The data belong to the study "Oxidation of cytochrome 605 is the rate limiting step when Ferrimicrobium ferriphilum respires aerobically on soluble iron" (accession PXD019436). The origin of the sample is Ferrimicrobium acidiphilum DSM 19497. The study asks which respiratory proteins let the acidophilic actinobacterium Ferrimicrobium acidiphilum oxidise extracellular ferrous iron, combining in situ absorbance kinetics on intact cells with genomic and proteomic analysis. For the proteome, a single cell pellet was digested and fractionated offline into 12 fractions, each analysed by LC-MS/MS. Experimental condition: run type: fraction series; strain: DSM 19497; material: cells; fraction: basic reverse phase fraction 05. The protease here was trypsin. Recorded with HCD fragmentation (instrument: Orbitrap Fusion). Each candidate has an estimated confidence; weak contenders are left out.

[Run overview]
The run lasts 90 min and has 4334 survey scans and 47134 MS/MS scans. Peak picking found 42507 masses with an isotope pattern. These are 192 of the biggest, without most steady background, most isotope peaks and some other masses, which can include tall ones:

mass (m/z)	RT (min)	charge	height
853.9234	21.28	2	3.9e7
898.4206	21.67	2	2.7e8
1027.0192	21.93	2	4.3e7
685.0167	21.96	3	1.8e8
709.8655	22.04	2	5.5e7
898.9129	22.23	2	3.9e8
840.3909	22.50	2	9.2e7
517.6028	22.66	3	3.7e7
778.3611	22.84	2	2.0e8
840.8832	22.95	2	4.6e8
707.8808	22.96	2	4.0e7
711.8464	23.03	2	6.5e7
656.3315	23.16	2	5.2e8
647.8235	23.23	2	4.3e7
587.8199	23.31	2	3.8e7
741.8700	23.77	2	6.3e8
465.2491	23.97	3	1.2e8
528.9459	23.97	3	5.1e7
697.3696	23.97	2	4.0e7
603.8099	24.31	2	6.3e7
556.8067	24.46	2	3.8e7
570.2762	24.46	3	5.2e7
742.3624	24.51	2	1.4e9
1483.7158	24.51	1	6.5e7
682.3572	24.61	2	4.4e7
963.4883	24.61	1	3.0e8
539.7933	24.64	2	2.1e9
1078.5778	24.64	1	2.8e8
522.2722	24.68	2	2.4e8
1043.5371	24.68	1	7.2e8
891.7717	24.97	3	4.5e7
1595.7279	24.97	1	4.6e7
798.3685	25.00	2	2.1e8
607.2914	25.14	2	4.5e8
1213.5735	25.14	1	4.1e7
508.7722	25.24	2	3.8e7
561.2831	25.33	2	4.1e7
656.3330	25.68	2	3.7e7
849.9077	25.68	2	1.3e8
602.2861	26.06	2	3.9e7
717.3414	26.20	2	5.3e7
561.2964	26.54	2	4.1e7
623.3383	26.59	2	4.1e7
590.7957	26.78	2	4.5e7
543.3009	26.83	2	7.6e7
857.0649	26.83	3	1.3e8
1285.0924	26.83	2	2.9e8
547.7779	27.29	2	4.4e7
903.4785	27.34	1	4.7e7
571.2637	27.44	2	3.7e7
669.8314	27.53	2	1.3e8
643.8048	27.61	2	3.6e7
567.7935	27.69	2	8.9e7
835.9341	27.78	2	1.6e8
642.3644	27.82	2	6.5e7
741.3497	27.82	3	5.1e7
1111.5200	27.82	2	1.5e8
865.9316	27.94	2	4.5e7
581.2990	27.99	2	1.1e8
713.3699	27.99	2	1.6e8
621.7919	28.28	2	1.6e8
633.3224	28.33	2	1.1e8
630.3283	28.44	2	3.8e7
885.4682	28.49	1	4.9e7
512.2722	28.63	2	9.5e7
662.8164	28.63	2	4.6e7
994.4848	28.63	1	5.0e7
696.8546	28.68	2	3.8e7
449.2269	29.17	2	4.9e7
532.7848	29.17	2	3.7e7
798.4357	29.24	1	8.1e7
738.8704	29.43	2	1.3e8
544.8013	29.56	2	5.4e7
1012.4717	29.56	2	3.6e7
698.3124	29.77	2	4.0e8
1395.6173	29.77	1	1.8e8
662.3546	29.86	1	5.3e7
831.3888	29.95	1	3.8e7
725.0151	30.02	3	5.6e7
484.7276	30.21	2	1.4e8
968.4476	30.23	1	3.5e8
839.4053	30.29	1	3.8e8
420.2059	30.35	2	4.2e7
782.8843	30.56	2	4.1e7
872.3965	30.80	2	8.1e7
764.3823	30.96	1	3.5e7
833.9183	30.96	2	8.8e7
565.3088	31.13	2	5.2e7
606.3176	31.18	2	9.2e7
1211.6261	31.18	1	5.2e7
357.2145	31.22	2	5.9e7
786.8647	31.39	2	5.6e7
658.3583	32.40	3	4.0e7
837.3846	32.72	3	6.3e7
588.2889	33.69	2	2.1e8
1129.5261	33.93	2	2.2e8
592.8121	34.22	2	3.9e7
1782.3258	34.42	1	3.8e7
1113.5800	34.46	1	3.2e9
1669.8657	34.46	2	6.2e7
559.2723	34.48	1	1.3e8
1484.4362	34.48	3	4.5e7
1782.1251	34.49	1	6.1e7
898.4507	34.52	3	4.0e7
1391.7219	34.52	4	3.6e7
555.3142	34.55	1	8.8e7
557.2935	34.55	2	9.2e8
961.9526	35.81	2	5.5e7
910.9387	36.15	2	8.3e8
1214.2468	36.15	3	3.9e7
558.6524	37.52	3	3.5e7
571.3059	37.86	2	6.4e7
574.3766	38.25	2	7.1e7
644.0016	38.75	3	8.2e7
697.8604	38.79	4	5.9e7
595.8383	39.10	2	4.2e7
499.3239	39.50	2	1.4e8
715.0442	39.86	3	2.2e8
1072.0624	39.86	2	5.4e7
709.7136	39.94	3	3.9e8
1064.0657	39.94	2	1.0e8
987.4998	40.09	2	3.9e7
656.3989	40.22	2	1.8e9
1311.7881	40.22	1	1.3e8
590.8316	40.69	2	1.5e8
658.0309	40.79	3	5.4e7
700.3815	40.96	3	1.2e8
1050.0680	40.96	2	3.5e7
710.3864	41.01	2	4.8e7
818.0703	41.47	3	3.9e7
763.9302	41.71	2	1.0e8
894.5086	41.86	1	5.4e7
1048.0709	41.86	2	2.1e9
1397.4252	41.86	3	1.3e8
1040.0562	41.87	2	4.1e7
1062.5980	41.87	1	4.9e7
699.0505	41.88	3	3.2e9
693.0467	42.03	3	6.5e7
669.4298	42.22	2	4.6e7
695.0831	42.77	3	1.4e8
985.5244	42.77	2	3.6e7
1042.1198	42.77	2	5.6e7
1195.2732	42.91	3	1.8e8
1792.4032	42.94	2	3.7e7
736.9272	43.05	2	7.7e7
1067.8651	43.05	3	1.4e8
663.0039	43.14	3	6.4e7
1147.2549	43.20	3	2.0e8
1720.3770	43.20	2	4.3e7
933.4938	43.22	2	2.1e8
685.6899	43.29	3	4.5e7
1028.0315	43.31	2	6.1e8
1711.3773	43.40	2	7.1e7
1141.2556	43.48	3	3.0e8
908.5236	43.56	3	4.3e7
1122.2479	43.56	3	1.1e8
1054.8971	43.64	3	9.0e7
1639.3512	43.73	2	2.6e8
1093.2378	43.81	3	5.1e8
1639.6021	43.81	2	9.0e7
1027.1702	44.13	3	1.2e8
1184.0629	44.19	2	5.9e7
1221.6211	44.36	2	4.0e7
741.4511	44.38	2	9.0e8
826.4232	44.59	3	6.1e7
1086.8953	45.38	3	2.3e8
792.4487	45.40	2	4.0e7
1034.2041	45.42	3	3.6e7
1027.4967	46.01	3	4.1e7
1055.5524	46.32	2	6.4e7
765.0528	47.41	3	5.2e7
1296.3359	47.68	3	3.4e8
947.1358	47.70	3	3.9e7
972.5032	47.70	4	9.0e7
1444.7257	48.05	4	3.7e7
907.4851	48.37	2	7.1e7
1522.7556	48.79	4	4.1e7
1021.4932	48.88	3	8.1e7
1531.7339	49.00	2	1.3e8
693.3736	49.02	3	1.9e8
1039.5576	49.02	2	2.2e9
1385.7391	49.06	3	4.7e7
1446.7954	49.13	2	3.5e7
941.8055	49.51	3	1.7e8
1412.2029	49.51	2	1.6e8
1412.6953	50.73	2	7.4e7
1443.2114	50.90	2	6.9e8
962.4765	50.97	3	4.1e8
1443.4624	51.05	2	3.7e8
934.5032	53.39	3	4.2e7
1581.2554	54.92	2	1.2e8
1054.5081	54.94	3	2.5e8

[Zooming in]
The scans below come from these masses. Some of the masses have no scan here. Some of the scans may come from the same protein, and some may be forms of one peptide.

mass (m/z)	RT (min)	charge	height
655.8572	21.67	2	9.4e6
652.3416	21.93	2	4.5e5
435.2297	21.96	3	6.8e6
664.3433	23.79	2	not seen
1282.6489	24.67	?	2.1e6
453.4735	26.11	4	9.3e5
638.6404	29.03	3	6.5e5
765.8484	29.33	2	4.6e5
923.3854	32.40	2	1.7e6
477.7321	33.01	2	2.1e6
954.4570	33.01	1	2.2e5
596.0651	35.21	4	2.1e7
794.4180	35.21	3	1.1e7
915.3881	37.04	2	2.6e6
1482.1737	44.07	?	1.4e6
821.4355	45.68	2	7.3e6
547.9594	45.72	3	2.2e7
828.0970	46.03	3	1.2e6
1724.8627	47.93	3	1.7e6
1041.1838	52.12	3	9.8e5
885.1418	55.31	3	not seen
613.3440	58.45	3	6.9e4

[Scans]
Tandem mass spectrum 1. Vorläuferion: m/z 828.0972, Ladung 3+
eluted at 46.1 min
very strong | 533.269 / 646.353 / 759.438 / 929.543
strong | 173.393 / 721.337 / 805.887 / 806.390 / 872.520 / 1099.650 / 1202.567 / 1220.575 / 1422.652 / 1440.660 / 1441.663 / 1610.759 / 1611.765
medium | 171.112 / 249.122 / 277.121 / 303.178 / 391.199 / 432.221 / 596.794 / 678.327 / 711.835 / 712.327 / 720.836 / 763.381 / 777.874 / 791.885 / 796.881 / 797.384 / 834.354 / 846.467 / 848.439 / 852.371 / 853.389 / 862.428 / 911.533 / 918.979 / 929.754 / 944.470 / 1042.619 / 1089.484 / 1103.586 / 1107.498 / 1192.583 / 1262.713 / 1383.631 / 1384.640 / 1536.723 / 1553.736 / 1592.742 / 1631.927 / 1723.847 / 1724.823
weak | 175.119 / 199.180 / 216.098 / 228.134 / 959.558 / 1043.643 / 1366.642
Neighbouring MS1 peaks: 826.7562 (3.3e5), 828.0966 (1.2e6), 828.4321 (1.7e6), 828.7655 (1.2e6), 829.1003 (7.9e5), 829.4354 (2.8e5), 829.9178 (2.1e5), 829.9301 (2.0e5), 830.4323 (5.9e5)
Best candidate: EFYQFHPTGIYGIGILLTEGAR
Estimated confidence: 99%
Source protein: Succinate dehydrogenase flavoprotein subunit (sdhA, A0A0D8FVX5)
Peak identities:
| m/z | ion |
|---|---|
| 171.112 | internal-GI |
| 175.119 | y(1) |
| 228.134 | internal-GIG |
| 249.122 | a(2) |
| 277.121 | b(2) |
| 303.178 | y(3) |
| 391.199 | internal-GIYG |
| 432.221 | y(4) |
| 533.269 | y(5) |
| 646.353 | y(6) |
| 711.835 | b(12)-H2O(2+) |
| 712.327 | b(12)-NH3(2+) |
| 720.836 | b(12)(2+) |
| 721.337 | b(12)(2+) M+1 |
| 759.438 | y(7) |
| 796.881 | b(14)-H2O(2+) |
| 797.384 | b(14)-H2O(2+) M+1 |
| 805.887 | b(14)(2+) |
| 806.390 | b(14)(2+) M+1 |
| 834.354 | b(6)-H2O |
| 852.371 | b(6) |
| 862.428 | b(15)(2+) |
| 872.520 | y(8) |
| 911.533 | y(9)-H2O |
| 918.979 | b(16)(2+) |
| 929.543 | y(9) |
| 1042.619 | y(10) |
| 1089.484 | b(9)-H2O |
| 1099.650 | y(11) |
| 1103.586 | y(20)(2+) |
| 1107.498 | b(9) |
| 1192.583 | a(10) |
| 1202.567 | b(10)-H2O |
| 1220.575 | b(10) |
| 1262.713 | y(12) |
| 1383.631 | b(11) |
| 1384.640 | b(11) M+1 |
| 1422.652 | b(12)-H2O |
| 1440.660 | b(12) |
| 1441.663 | b(12) M+1 |
| 1536.723 | b(13)-NH3 |
| 1553.736 | b(13) |
| 1592.742 | b(14)-H2O |
| 1610.759 | b(14) |
| 1611.765 | b(14) M+1 |
| 1723.847 | b(15) |

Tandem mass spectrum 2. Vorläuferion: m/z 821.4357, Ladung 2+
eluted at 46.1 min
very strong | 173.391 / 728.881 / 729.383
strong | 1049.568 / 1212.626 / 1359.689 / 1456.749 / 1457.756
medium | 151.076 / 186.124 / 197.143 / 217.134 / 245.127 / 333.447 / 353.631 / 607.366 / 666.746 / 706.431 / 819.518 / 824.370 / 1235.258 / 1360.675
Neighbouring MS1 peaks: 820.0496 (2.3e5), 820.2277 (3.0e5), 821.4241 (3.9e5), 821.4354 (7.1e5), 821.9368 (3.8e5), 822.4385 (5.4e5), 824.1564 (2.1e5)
Best candidate: GKPFYDDLVAFLTR
Estimated confidence: 99%
Source protein: Nucleoside diphosphate kinase (ndk, A0A0D8FYY3)
Peak identities:
| m/z | ion |
|---|---|
| 186.124 | b(2) |
| 217.134 | internal-PF-CO |
| 245.127 | internal-PF |
| 607.366 | y(5) |
| 706.431 | y(6) |
| 728.881 | y(12)(2+) |
| 729.383 | y(12)(2+) M+1 |
| 819.518 | y(7) |
| 1049.568 | y(9) |
| 1212.626 | y(10) |
| 1359.689 | y(11) |
| 1456.749 | y(12) |
| 1457.756 | y(12) M+1 |

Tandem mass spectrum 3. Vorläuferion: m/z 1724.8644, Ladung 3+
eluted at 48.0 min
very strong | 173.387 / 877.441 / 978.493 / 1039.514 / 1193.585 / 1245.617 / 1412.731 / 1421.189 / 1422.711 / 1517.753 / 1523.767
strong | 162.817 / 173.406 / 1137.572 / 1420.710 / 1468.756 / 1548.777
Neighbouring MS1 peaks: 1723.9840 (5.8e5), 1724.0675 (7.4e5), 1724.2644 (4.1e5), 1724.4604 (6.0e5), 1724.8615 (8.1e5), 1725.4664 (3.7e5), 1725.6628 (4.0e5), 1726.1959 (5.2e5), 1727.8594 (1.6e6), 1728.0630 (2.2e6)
Best candidate: no reliable match

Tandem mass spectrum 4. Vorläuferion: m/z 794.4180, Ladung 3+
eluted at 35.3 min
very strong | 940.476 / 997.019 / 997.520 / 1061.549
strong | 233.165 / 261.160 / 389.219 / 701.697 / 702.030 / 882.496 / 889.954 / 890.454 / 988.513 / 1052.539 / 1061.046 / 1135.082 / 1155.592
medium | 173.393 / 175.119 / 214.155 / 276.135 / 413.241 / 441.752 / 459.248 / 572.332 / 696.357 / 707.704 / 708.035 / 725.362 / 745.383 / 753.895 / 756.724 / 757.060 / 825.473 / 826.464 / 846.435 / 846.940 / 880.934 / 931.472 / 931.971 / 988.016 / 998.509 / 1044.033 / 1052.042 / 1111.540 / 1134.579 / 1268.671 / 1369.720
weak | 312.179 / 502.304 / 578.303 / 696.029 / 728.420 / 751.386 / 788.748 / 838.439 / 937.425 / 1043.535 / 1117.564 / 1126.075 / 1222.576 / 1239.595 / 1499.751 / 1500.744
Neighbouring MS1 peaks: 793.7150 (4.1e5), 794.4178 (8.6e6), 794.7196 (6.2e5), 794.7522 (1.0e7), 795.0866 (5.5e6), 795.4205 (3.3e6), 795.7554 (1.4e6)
Best candidate: IFQITSNAHTLTGDGPGVLFHR
Estimated confidence: 99%
Source protein: Succinate dehydrogenase flavoprotein subunit (sdhA, A0A0D8FVX5)
Peak identities:
| m/z | ion |
|---|---|
| 175.119 | y(1) |
| 233.165 | a(2) |
| 261.160 | b(2) |
| 276.135 | internal-FQ |
| 312.179 | y(2) |
| 389.219 | b(3) |
| 413.241 | y(7)(2+) |
| 441.752 | y(8)(2+) |
| 459.248 | y(3) |
| 502.304 | b(4) |
| 572.332 | y(4) |
| 578.303 | y(11)(2+) |
| 707.704 | y(20)(3+) |
| 708.035 | y(20)(3+) M+1 |
| 728.420 | y(6) |
| 745.383 | y(14)-NH3(2+) |
| 753.895 | y(14)(2+) |
| 756.724 | y(21)(3+) |
| 757.060 | y(21)(3+) M+1 |
| 788.748 | p-NH3(3+) |
| 825.473 | y(7) |
| 846.435 | y(16)(2+) |
| 846.940 | y(16)(2+) M+1 |
| 882.496 | y(8) |
| 889.954 | y(17)(2+) |
| 890.454 | y(17)(2+) M+1 |
| 931.472 | y(18)-H2O(2+) |
| 931.971 | y(18)-NH3(2+) |
| 940.476 | y(18)(2+) |
| 988.016 | y(19)-H2O(2+) |
| 988.513 | y(19)-NH3(2+) |
| 997.019 | y(19)(2+) |
| 997.520 | y(9) |
| 1052.042 | y(20)-H2O(2+) |
| 1052.539 | y(20)-NH3(2+) |
| 1061.046 | y(20)(2+) |
| 1061.549 | y(20)(2+) M+1 |
| 1126.075 | y(21)-NH3(2+) |
| 1134.579 | y(21)(2+) |
| 1135.082 | y(21)(2+) M+1 |
| 1155.592 | y(11) |
| 1268.671 | y(12) |
| 1369.720 | y(13) |
| 1499.751 | b(14) |
| 1500.744 | b(14) M+1 |

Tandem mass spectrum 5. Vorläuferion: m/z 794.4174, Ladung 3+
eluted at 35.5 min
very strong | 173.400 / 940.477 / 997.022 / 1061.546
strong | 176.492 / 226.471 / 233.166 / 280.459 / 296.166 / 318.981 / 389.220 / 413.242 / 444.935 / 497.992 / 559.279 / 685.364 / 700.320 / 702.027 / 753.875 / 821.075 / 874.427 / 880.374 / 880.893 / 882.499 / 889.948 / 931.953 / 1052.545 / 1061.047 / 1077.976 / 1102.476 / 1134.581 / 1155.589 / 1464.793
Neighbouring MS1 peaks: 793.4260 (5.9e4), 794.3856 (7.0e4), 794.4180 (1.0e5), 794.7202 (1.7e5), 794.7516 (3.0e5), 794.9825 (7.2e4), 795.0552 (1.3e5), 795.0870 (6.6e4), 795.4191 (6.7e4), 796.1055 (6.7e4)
Same precursor as scan 4 and at about the same time. Recurring here: scan 4's y(7)(2+), y(8), y(11), y(17)(2+), y(18)(2+), y(19)(2+), y(20)(2+) and y(21)(2+).
Best candidate: IFQITSNAHTLTGDGPGVLFHR
Estimated confidence: 90%
Source protein: Succinate dehydrogenase flavoprotein subunit (sdhA, A0A0D8FVX5)
Peak identities:
| m/z | ion |
|---|---|
| 233.166 | a(2) |
| 389.220 | b(3) |
| 413.242 | y(7)(2+) |
| 685.364 | y(13)(2+) |
| 882.499 | y(8) |
| 889.948 | y(17)(2+) |
| 931.953 | y(18)-NH3(2+) |
| 940.477 | y(18)(2+) |
| 997.022 | y(19)(2+) |
| 1052.545 | y(20)-NH3(2+) |
| 1061.047 | y(20)(2+) |
| 1061.546 | y(20)(2+) M+1 |
| 1134.581 | y(21)(2+) |
| 1155.589 | y(11) |

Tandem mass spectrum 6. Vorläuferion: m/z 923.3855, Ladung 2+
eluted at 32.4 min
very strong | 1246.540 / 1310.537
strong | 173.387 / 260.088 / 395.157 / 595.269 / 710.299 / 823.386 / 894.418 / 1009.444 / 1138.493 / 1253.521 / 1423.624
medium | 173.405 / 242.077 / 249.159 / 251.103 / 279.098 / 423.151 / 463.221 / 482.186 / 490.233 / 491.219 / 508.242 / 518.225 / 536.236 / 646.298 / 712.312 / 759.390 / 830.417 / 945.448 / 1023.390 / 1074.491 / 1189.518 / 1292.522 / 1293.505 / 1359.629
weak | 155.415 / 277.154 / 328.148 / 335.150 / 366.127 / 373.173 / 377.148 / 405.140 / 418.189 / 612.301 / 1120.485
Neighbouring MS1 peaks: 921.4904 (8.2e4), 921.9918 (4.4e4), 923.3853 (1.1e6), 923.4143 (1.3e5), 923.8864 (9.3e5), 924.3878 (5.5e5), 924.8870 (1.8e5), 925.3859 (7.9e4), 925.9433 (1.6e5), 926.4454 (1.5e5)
Best candidate: GSDYLGDQ[Deamidated]DAIDIM[Oxidation]C[Carbamidomethyl]R
Estimated confidence: 99%
Source protein: Succinate dehydrogenase flavoprotein subunit (sdhA, A0A0D8FVX5)
Peak identities:
| m/z | ion |
|---|---|
| 242.077 | b(3)-H2O |
| 249.159 | internal-YL-CO |
| 251.103 | internal-DY-CO |
| 260.088 | b(3) |
| 277.154 | internal-YL |
| 279.098 | internal-DY |
| 335.150 | y(2) |
| 395.157 | a(4) |
| 405.140 | b(4)-H2O |
| 418.189 | y(3)-CH4SO |
| 423.151 | b(4) |
| 482.186 | y(3) |
| 508.242 | a(5) |
| 518.225 | b(5)-H2O |
| 536.236 | b(5) |
| 595.269 | y(4) |
| 646.298 | y(5)-CH4SO |
| 710.299 | y(5) |
| 712.312 | y(12)(2+) |
| 823.386 | y(6) |
| 830.417 | y(7)-CH4SO |
| 894.418 | y(7) |
| 945.448 | y(8)-CH4SO |
| 1009.444 | y(8) |
| 1023.390 | b(10) |
| 1074.491 | y(9)-CH4SO |
| 1120.485 | y(9)-H2O |
| 1138.493 | y(9) |
| 1189.518 | y(10)-CH4SO |
| 1246.540 | y(11)-CH4SO |
| 1253.521 | y(10) |
| 1292.522 | y(11)-H2O |
| 1293.505 | y(11)-NH3 |
| 1310.537 | y(11) |
| 1359.629 | y(12)-CH4SO |
| 1423.624 | y(12) |

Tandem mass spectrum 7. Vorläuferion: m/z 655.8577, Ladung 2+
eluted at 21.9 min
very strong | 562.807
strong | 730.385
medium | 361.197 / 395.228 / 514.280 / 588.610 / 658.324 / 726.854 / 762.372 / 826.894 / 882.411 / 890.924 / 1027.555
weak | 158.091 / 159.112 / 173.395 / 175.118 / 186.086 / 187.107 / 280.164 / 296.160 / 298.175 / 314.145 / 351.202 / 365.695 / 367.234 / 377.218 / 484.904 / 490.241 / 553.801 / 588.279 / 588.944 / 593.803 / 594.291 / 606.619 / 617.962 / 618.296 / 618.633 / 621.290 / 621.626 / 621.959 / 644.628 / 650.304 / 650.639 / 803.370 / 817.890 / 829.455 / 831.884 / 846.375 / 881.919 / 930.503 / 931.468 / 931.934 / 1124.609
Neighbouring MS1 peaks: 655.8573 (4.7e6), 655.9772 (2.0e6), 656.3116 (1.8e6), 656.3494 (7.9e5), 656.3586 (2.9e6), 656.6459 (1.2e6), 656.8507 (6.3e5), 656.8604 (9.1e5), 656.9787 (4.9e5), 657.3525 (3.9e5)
Best candidate: SVPPTVPASTQAR
Estimated confidence: 99%
Source protein: Putative lipoprotein YerB (yerB, A0A0D8FX20)
Peak identities:
| m/z | ion |
|---|---|
| 158.091 | y(1)-NH3 |
| 159.112 | a(2) |
| 175.118 | y(1) |
| 187.107 | b(2) |
| 280.164 | internal-PTV-H2O |
| 296.160 | internal-PPT |
| 298.175 | internal-PTV |
| 365.695 | y(7)(2+) |
| 395.228 | internal-VPPT |
| 514.280 | y(10)(2+) |
| 553.801 | y(11)-H2O(2+) |
| 562.807 | y(11)(2+) |
| 730.385 | y(7) |
| 829.455 | y(8) |
| 930.503 | y(9) |
| 1027.555 | y(10) |
| 1124.609 | y(11) |

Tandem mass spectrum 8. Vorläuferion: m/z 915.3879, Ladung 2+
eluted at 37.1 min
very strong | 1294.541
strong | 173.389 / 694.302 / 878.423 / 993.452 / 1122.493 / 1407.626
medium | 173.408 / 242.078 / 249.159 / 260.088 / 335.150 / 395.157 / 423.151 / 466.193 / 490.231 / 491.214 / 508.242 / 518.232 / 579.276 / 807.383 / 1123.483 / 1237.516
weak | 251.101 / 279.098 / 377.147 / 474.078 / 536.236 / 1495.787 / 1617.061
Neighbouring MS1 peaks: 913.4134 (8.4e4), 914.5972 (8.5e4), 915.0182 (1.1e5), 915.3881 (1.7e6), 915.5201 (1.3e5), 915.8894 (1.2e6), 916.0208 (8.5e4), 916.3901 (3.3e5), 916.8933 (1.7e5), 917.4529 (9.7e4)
Relative to scan 6, the neutral mass is about 16.00 Da lighter. Shared peaks include that scan's b(3), b(4), b(5) and y(2). Shifted by that mass: that scan's y(3) to 466.193, y(4) to 579.276, y(5) to 694.302, y(6) to 807.383, y(7) to 878.423.
Best candidate: GSDYLGDQ[Deamidated]DAIDIMC[Carbamidomethyl]R
Estimated confidence: 99%
Source protein: Succinate dehydrogenase flavoprotein subunit (sdhA, A0A0D8FVX5)
Peak identities:
| m/z | ion |
|---|---|
| 242.078 | b(3)-H2O |
| 251.101 | internal-DY-CO |
| 260.088 | b(3) |
| 279.098 | internal-DY |
| 335.150 | y(2) |
| 395.157 | a(4) |
| 423.151 | b(4) |
| 466.193 | y(3) |
| 508.242 | a(5) |
| 536.236 | b(5) |
| 579.276 | y(4) |
| 694.302 | y(5) |
| 807.383 | y(6) |
| 878.423 | y(7) |
| 993.452 | y(8) |
| 1122.493 | y(9) |
| 1237.516 | y(10) |
| 1294.541 | y(11) |
| 1407.626 | y(12) |

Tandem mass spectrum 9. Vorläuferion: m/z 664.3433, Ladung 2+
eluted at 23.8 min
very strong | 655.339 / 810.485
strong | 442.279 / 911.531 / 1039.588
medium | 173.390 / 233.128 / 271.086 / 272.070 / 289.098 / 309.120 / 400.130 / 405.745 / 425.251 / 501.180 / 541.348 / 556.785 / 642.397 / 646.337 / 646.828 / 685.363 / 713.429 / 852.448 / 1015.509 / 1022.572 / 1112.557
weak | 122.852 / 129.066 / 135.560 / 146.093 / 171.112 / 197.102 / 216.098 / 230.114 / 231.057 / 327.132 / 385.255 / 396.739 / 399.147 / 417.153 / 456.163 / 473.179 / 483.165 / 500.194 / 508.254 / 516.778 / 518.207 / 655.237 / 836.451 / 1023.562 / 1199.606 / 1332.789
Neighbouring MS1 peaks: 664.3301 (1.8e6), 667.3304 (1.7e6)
Best candidate: QC[Carbamidomethyl]QTPATVGPIR
Estimated confidence: 99%
Source protein: Putative lipoprotein YerB (yerB, A0A0D8FX20)
Peak identities:
| m/z | ion |
|---|---|
| 230.114 | internal-QT |
| 271.086 | b(2)-H2O |
| 272.070 | b(2)-NH3 |
| 289.098 | b(2) |
| 385.255 | y(3) |
| 396.739 | y(8)-H2O(2+) |
| 399.147 | b(3)-H2O |
| 400.130 | b(3)-NH3 |
| 405.745 | y(8)(2+) |
| 417.153 | b(3) |
| 425.251 | y(4)-NH3 |
| 442.279 | y(4) |
| 500.194 | b(4)-H2O |
| 501.180 | b(4)-NH3 |
| 518.207 | b(4) |
| 541.348 | y(5) |
| 642.397 | y(6) |
| 655.339 | p-H2O(2+) |
| 713.429 | y(7) |
| 810.485 | y(8) |
| 911.531 | y(9) |
| 1022.572 | y(10)-NH3 |
| 1039.588 | y(10) |
| 1199.606 | y(11) |

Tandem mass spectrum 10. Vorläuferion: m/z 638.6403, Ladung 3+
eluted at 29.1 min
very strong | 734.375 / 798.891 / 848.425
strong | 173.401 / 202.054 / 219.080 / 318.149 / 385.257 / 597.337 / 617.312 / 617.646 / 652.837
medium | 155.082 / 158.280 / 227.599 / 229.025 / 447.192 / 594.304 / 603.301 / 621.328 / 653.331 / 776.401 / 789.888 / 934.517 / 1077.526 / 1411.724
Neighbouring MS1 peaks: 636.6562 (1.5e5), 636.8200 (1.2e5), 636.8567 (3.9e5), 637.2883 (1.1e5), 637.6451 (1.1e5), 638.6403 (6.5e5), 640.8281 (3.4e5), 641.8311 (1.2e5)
Best candidate: AM[Oxidation]VEYVQQ[Deamidated]VDHPDLPR
Estimated confidence: 80%
Competing matches: AM[Oxidation]VEYVQ[Deamidated]QVDHPDLPR [15%]
Source protein: Succinate dehydrogenase flavoprotein subunit (sdhA, A0A0D8FVX5)
Peak identities (top candidate):
| m/z | ion |
|---|---|
| 155.082 | b(2)-CH4SO |
| 219.080 | b(2) |
| 318.149 | b(3) |
| 385.257 | y(3) |
| 447.192 | b(4) |
| 594.304 | y(10)-H2O(2+) |
| 597.337 | y(5) |
| 603.301 | y(10)(2+) |
| 617.312 | p-CH4SO(3+) |
| 617.646 | p-CH4SO(3+) M+1 |
| 652.837 | y(11)(2+) |
| 734.375 | y(12)(2+) |
| 789.888 | y(13)-H2O(2+) |
| 798.891 | y(13)(2+) |
| 848.425 | y(14)(2+) |
| 1077.526 | y(9) |

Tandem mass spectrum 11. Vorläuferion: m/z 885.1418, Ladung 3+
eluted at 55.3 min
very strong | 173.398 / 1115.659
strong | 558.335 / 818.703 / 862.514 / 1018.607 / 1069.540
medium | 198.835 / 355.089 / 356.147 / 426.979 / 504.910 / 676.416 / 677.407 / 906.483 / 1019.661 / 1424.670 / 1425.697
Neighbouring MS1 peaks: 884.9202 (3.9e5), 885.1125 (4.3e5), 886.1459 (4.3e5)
Best candidate: EGIFLAFQYPEEIPGVSVIQFLR selected as M+1
Estimated confidence: 90%
Source protein: Vegetative protein 296 (sufC1, A0A0D8FYZ6)
Peak identities:
| m/z | ion |
|---|---|
| 356.147 | internal-PEE |
| 558.335 | y(10)(2+) |
| 676.416 | y(5) |
| 862.514 | y(7) |
| 906.483 | b(8) |
| 1018.607 | y(9) |
| 1069.540 | b(9) |
| 1115.659 | y(10) |
| 1424.670 | b(12) |

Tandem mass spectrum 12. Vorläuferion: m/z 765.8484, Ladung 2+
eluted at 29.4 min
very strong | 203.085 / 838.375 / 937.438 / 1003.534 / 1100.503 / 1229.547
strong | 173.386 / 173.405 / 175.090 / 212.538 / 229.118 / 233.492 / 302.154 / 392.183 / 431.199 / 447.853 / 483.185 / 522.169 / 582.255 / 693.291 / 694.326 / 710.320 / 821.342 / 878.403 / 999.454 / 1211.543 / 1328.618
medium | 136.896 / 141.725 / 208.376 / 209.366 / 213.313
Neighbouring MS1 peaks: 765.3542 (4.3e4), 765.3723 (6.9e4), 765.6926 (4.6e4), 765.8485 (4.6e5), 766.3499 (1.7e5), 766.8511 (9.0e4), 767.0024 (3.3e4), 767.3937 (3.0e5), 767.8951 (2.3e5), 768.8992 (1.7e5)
Best candidate: AMVEYVQQVDHPD
Estimated confidence: 99%
Source protein: Succinate dehydrogenase flavoprotein subunit (sdhA, A0A0D8FVX5)
Peak identities:
| m/z | ion |
|---|---|
| 175.090 | a(2) |
| 203.085 | b(2) |
| 229.118 | internal-VE |
| 302.154 | b(3) |
| 392.183 | internal-VEY |
| 431.199 | b(4) |
| 483.185 | y(4) |
| 582.255 | y(5) |
| 693.291 | y(6)-NH3 |
| 710.320 | y(6) |
| 821.342 | y(7)-NH3 |
| 838.375 | y(7) |
| 937.438 | y(8) |
| 1100.503 | y(9) |
| 1211.543 | y(10)-H2O |
| 1229.547 | y(10) |
| 1328.618 | y(11) |

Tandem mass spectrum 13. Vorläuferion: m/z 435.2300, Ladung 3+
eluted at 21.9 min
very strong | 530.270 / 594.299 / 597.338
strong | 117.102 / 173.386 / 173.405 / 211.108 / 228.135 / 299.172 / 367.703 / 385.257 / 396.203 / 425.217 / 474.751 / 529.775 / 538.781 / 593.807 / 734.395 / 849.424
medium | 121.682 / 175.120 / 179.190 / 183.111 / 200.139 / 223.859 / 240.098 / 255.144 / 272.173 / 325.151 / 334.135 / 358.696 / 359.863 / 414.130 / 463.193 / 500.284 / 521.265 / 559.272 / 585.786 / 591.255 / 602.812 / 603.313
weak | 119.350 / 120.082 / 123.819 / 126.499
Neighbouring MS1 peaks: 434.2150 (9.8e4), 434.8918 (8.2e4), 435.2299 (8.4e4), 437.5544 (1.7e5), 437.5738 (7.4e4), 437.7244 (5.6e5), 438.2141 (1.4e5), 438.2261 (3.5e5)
Best candidate: VQQVDHPDLPR
Estimated confidence: 99%
Source protein: Succinate dehydrogenase flavoprotein subunit (sdhA, A0A0D8FVX5)
Peak identities:
| m/z | ion |
|---|---|
| 175.120 | y(1) |
| 200.139 | a(2) |
| 211.108 | b(2)-NH3 |
| 228.135 | b(2) |
| 255.144 | y(2)-NH3 |
| 272.173 | y(2) |
| 299.172 | y(5)(2+) |
| 358.696 | y(6)-H2O(2+) |
| 367.703 | y(6)(2+) |
| 385.257 | y(3) |
| 425.217 | y(7)(2+) |
| 474.751 | y(8)(2+) |
| 500.284 | y(4) |
| 529.775 | y(9)-H2O(2+) |
| 530.270 | y(9)-NH3(2+) |
| 538.781 | y(9)(2+) |
| 593.807 | y(10)-H2O(2+) |
| 594.299 | y(10)-NH3(2+) |
| 597.338 | y(5) |
| 602.812 | y(10)(2+) |
| 603.313 | y(10)(2+) M+1 |
| 734.395 | y(6) |
| 849.424 | y(7) |

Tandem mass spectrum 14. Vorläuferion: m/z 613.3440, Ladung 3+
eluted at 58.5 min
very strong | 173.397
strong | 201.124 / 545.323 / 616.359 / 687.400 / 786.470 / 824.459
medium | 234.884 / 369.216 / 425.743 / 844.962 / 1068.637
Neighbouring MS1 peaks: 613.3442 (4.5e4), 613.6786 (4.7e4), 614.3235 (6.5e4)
Best candidate: DLPSAIVGGLEVAAWLAR
Estimated confidence: 60%
Source protein: Porphobilinogen deaminase (hemC, A0A0D8FWX1), if the peptide is right
Peak identities:
| m/z | ion |
|---|---|
| 201.124 | a(2) |
| 369.216 | internal-LPSA |
| 545.323 | y(4) |
| 616.359 | y(5) |
| 687.400 | y(6) |
| 786.470 | y(7) |

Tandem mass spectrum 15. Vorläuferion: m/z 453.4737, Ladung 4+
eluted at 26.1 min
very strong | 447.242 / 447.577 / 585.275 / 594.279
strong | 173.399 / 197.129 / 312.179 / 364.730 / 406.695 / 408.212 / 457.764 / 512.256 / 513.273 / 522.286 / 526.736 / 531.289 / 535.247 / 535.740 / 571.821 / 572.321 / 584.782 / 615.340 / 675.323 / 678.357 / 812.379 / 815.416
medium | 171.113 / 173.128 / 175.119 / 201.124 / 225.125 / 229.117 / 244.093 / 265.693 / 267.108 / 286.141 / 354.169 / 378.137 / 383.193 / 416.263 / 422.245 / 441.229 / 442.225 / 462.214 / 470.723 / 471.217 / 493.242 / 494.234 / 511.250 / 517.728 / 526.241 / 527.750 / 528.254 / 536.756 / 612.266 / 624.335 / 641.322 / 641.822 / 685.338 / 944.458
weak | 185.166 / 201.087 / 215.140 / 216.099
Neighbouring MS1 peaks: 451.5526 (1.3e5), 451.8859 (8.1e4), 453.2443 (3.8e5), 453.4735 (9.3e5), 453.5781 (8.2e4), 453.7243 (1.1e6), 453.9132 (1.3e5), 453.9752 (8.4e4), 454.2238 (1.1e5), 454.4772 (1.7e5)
Best candidate: QLEASLVQ[Deamidated]Q[Deamidated]HYAEHR
Estimated confidence: 90%
Source protein: Nucleoside diphosphate kinase (ndk, A0A0D8FYY3)
Peak identities:
| m/z | ion |
|---|---|
| 175.119 | y(1) |
| 225.125 | b(2)-NH3 |
| 312.179 | y(2) |
| 354.169 | b(3)-NH3 |
| 406.695 | y(6)(2+) |
| 441.229 | y(3) |
| 442.225 | b(4) |
| 462.214 | y(7)-H2O(2+) |
| 471.217 | y(7)(2+) |
| 511.250 | b(5)-H2O |
| 512.256 | y(4) |
| 526.736 | y(8)-H2O(2+) |
| 535.740 | y(8)(2+) |
| 585.275 | y(9)(2+) |
| 624.335 | b(6)-H2O |
| 641.322 | b(11)-H2O(2+) |
| 641.822 | y(10)(2+) |
| 675.323 | y(5) |
| 685.338 | y(11)(2+) |
| 812.379 | y(6) |

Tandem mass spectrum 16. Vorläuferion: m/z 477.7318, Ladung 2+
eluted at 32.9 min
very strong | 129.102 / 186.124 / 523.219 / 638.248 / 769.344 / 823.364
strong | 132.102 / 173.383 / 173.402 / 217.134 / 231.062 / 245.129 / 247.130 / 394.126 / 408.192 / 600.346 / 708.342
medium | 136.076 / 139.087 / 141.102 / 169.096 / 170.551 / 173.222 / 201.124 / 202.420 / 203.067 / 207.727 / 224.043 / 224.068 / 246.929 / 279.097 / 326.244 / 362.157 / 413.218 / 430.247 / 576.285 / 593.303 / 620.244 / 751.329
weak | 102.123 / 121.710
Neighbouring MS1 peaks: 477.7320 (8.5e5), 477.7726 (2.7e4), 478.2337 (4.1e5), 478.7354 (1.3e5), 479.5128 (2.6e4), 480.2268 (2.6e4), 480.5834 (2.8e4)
Against scan 2, the neutral mass is about 687.41 Da lighter. The peaks in common include scan 2's b(2). Moved by the same mass: that scan's y(9) to 362.157 (y(3) here), y(12) to 769.344 (y(6) here).
Best candidate: GKPFYDDL
Estimated confidence: 98%
Source protein: Nucleoside diphosphate kinase (ndk, A0A0D8FYY3)
Peak identities:
| m/z | ion |
|---|---|
| 132.102 | y(1) |
| 136.076 | Imm-Y |
| 169.096 | b(2)-NH3 |
| 186.124 | b(2) |
| 203.067 | internal-DD-CO |
| 217.134 | internal-PF-CO |
| 231.062 | internal-DD |
| 245.129 | internal-PF |
| 247.130 | y(2) |
| 279.097 | internal-YD |
| 362.157 | y(3) |
| 394.126 | internal-YDD |
| 408.192 | internal-PFY |
| 413.218 | b(4)-NH3 |
| 430.247 | b(4) |
| 523.219 | internal-PFYD |
| 576.285 | b(5)-NH3 |
| 593.303 | b(5) |
| 638.248 | internal-PFYDD |
| 708.342 | b(6) |
| 751.329 | y(6)-H2O |
| 769.344 | y(6) |
| 823.364 | b(7) |

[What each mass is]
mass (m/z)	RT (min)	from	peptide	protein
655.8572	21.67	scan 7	SVPPTVPASTQAR	yerB
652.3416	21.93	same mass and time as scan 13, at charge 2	VQQVDHPDLPR	sdhA
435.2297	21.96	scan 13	VQQVDHPDLPR	sdhA
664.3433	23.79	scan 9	QC[Carbamidomethyl]QTPATVGPIR	yerB
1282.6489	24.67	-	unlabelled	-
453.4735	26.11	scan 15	QLEASLVQ[Deamidated]Q[Deamidated]HYAEHR	ndk
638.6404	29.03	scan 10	AM[Oxidation]VEYVQQ[Deamidated]VDHPDLPR (site uncertain)	sdhA
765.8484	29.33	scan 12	AMVEYVQQVDHPD	sdhA
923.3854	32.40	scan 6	GSDYLGDQ[Deamidated]DAIDIM[Oxidation]C[Carbamidomethyl]R	sdhA
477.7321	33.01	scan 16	GKPFYDDL	ndk
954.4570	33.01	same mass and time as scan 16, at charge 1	GKPFYDDL	ndk
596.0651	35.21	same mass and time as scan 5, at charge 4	IFQITSNAHTLTGDGPGVLFHR	sdhA
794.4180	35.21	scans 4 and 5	IFQITSNAHTLTGDGPGVLFHR	sdhA
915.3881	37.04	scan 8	GSDYLGDQ[Deamidated]DAIDIMC[Carbamidomethyl]R	sdhA
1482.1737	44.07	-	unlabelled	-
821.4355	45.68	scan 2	GKPFYDDLVAFLTR	ndk
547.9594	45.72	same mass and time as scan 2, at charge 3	GKPFYDDLVAFLTR	ndk
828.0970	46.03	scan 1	EFYQFHPTGIYGIGILLTEGAR	sdhA
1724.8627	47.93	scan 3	unlabelled	-
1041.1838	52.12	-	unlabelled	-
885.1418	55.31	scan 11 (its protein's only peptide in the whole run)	EGIFLAFQYPEEIPGVSVIQFLR selected as M+1	sufC1 (rests on one peptide)
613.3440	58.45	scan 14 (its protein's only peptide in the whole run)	DLPSAIVGGLEVAAWLAR (uncertain)	hemC, if the peptide is right (rests on one peptide)

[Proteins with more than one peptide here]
- Scans 1, 4, 5, 6, 8, 10, 12 and 13: 6 peptides of Succinate dehydrogenase flavoprotein subunit (sdhA, A0A0D8FVX5). These scans cover residues 74-89, 210-231, 239-260 and 416-431 of its 583 residues.
- Scans 2, 15 and 16: 3 peptides of Nucleoside diphosphate kinase (ndk, A0A0D8FYY3). These scans cover residues 39-67 of its 138 residues.
- Scans 7 and 9: 2 peptides of Putative lipoprotein YerB (yerB, A0A0D8FX20). These scans cover residues 65-77 and 135-146 of its 376 residues.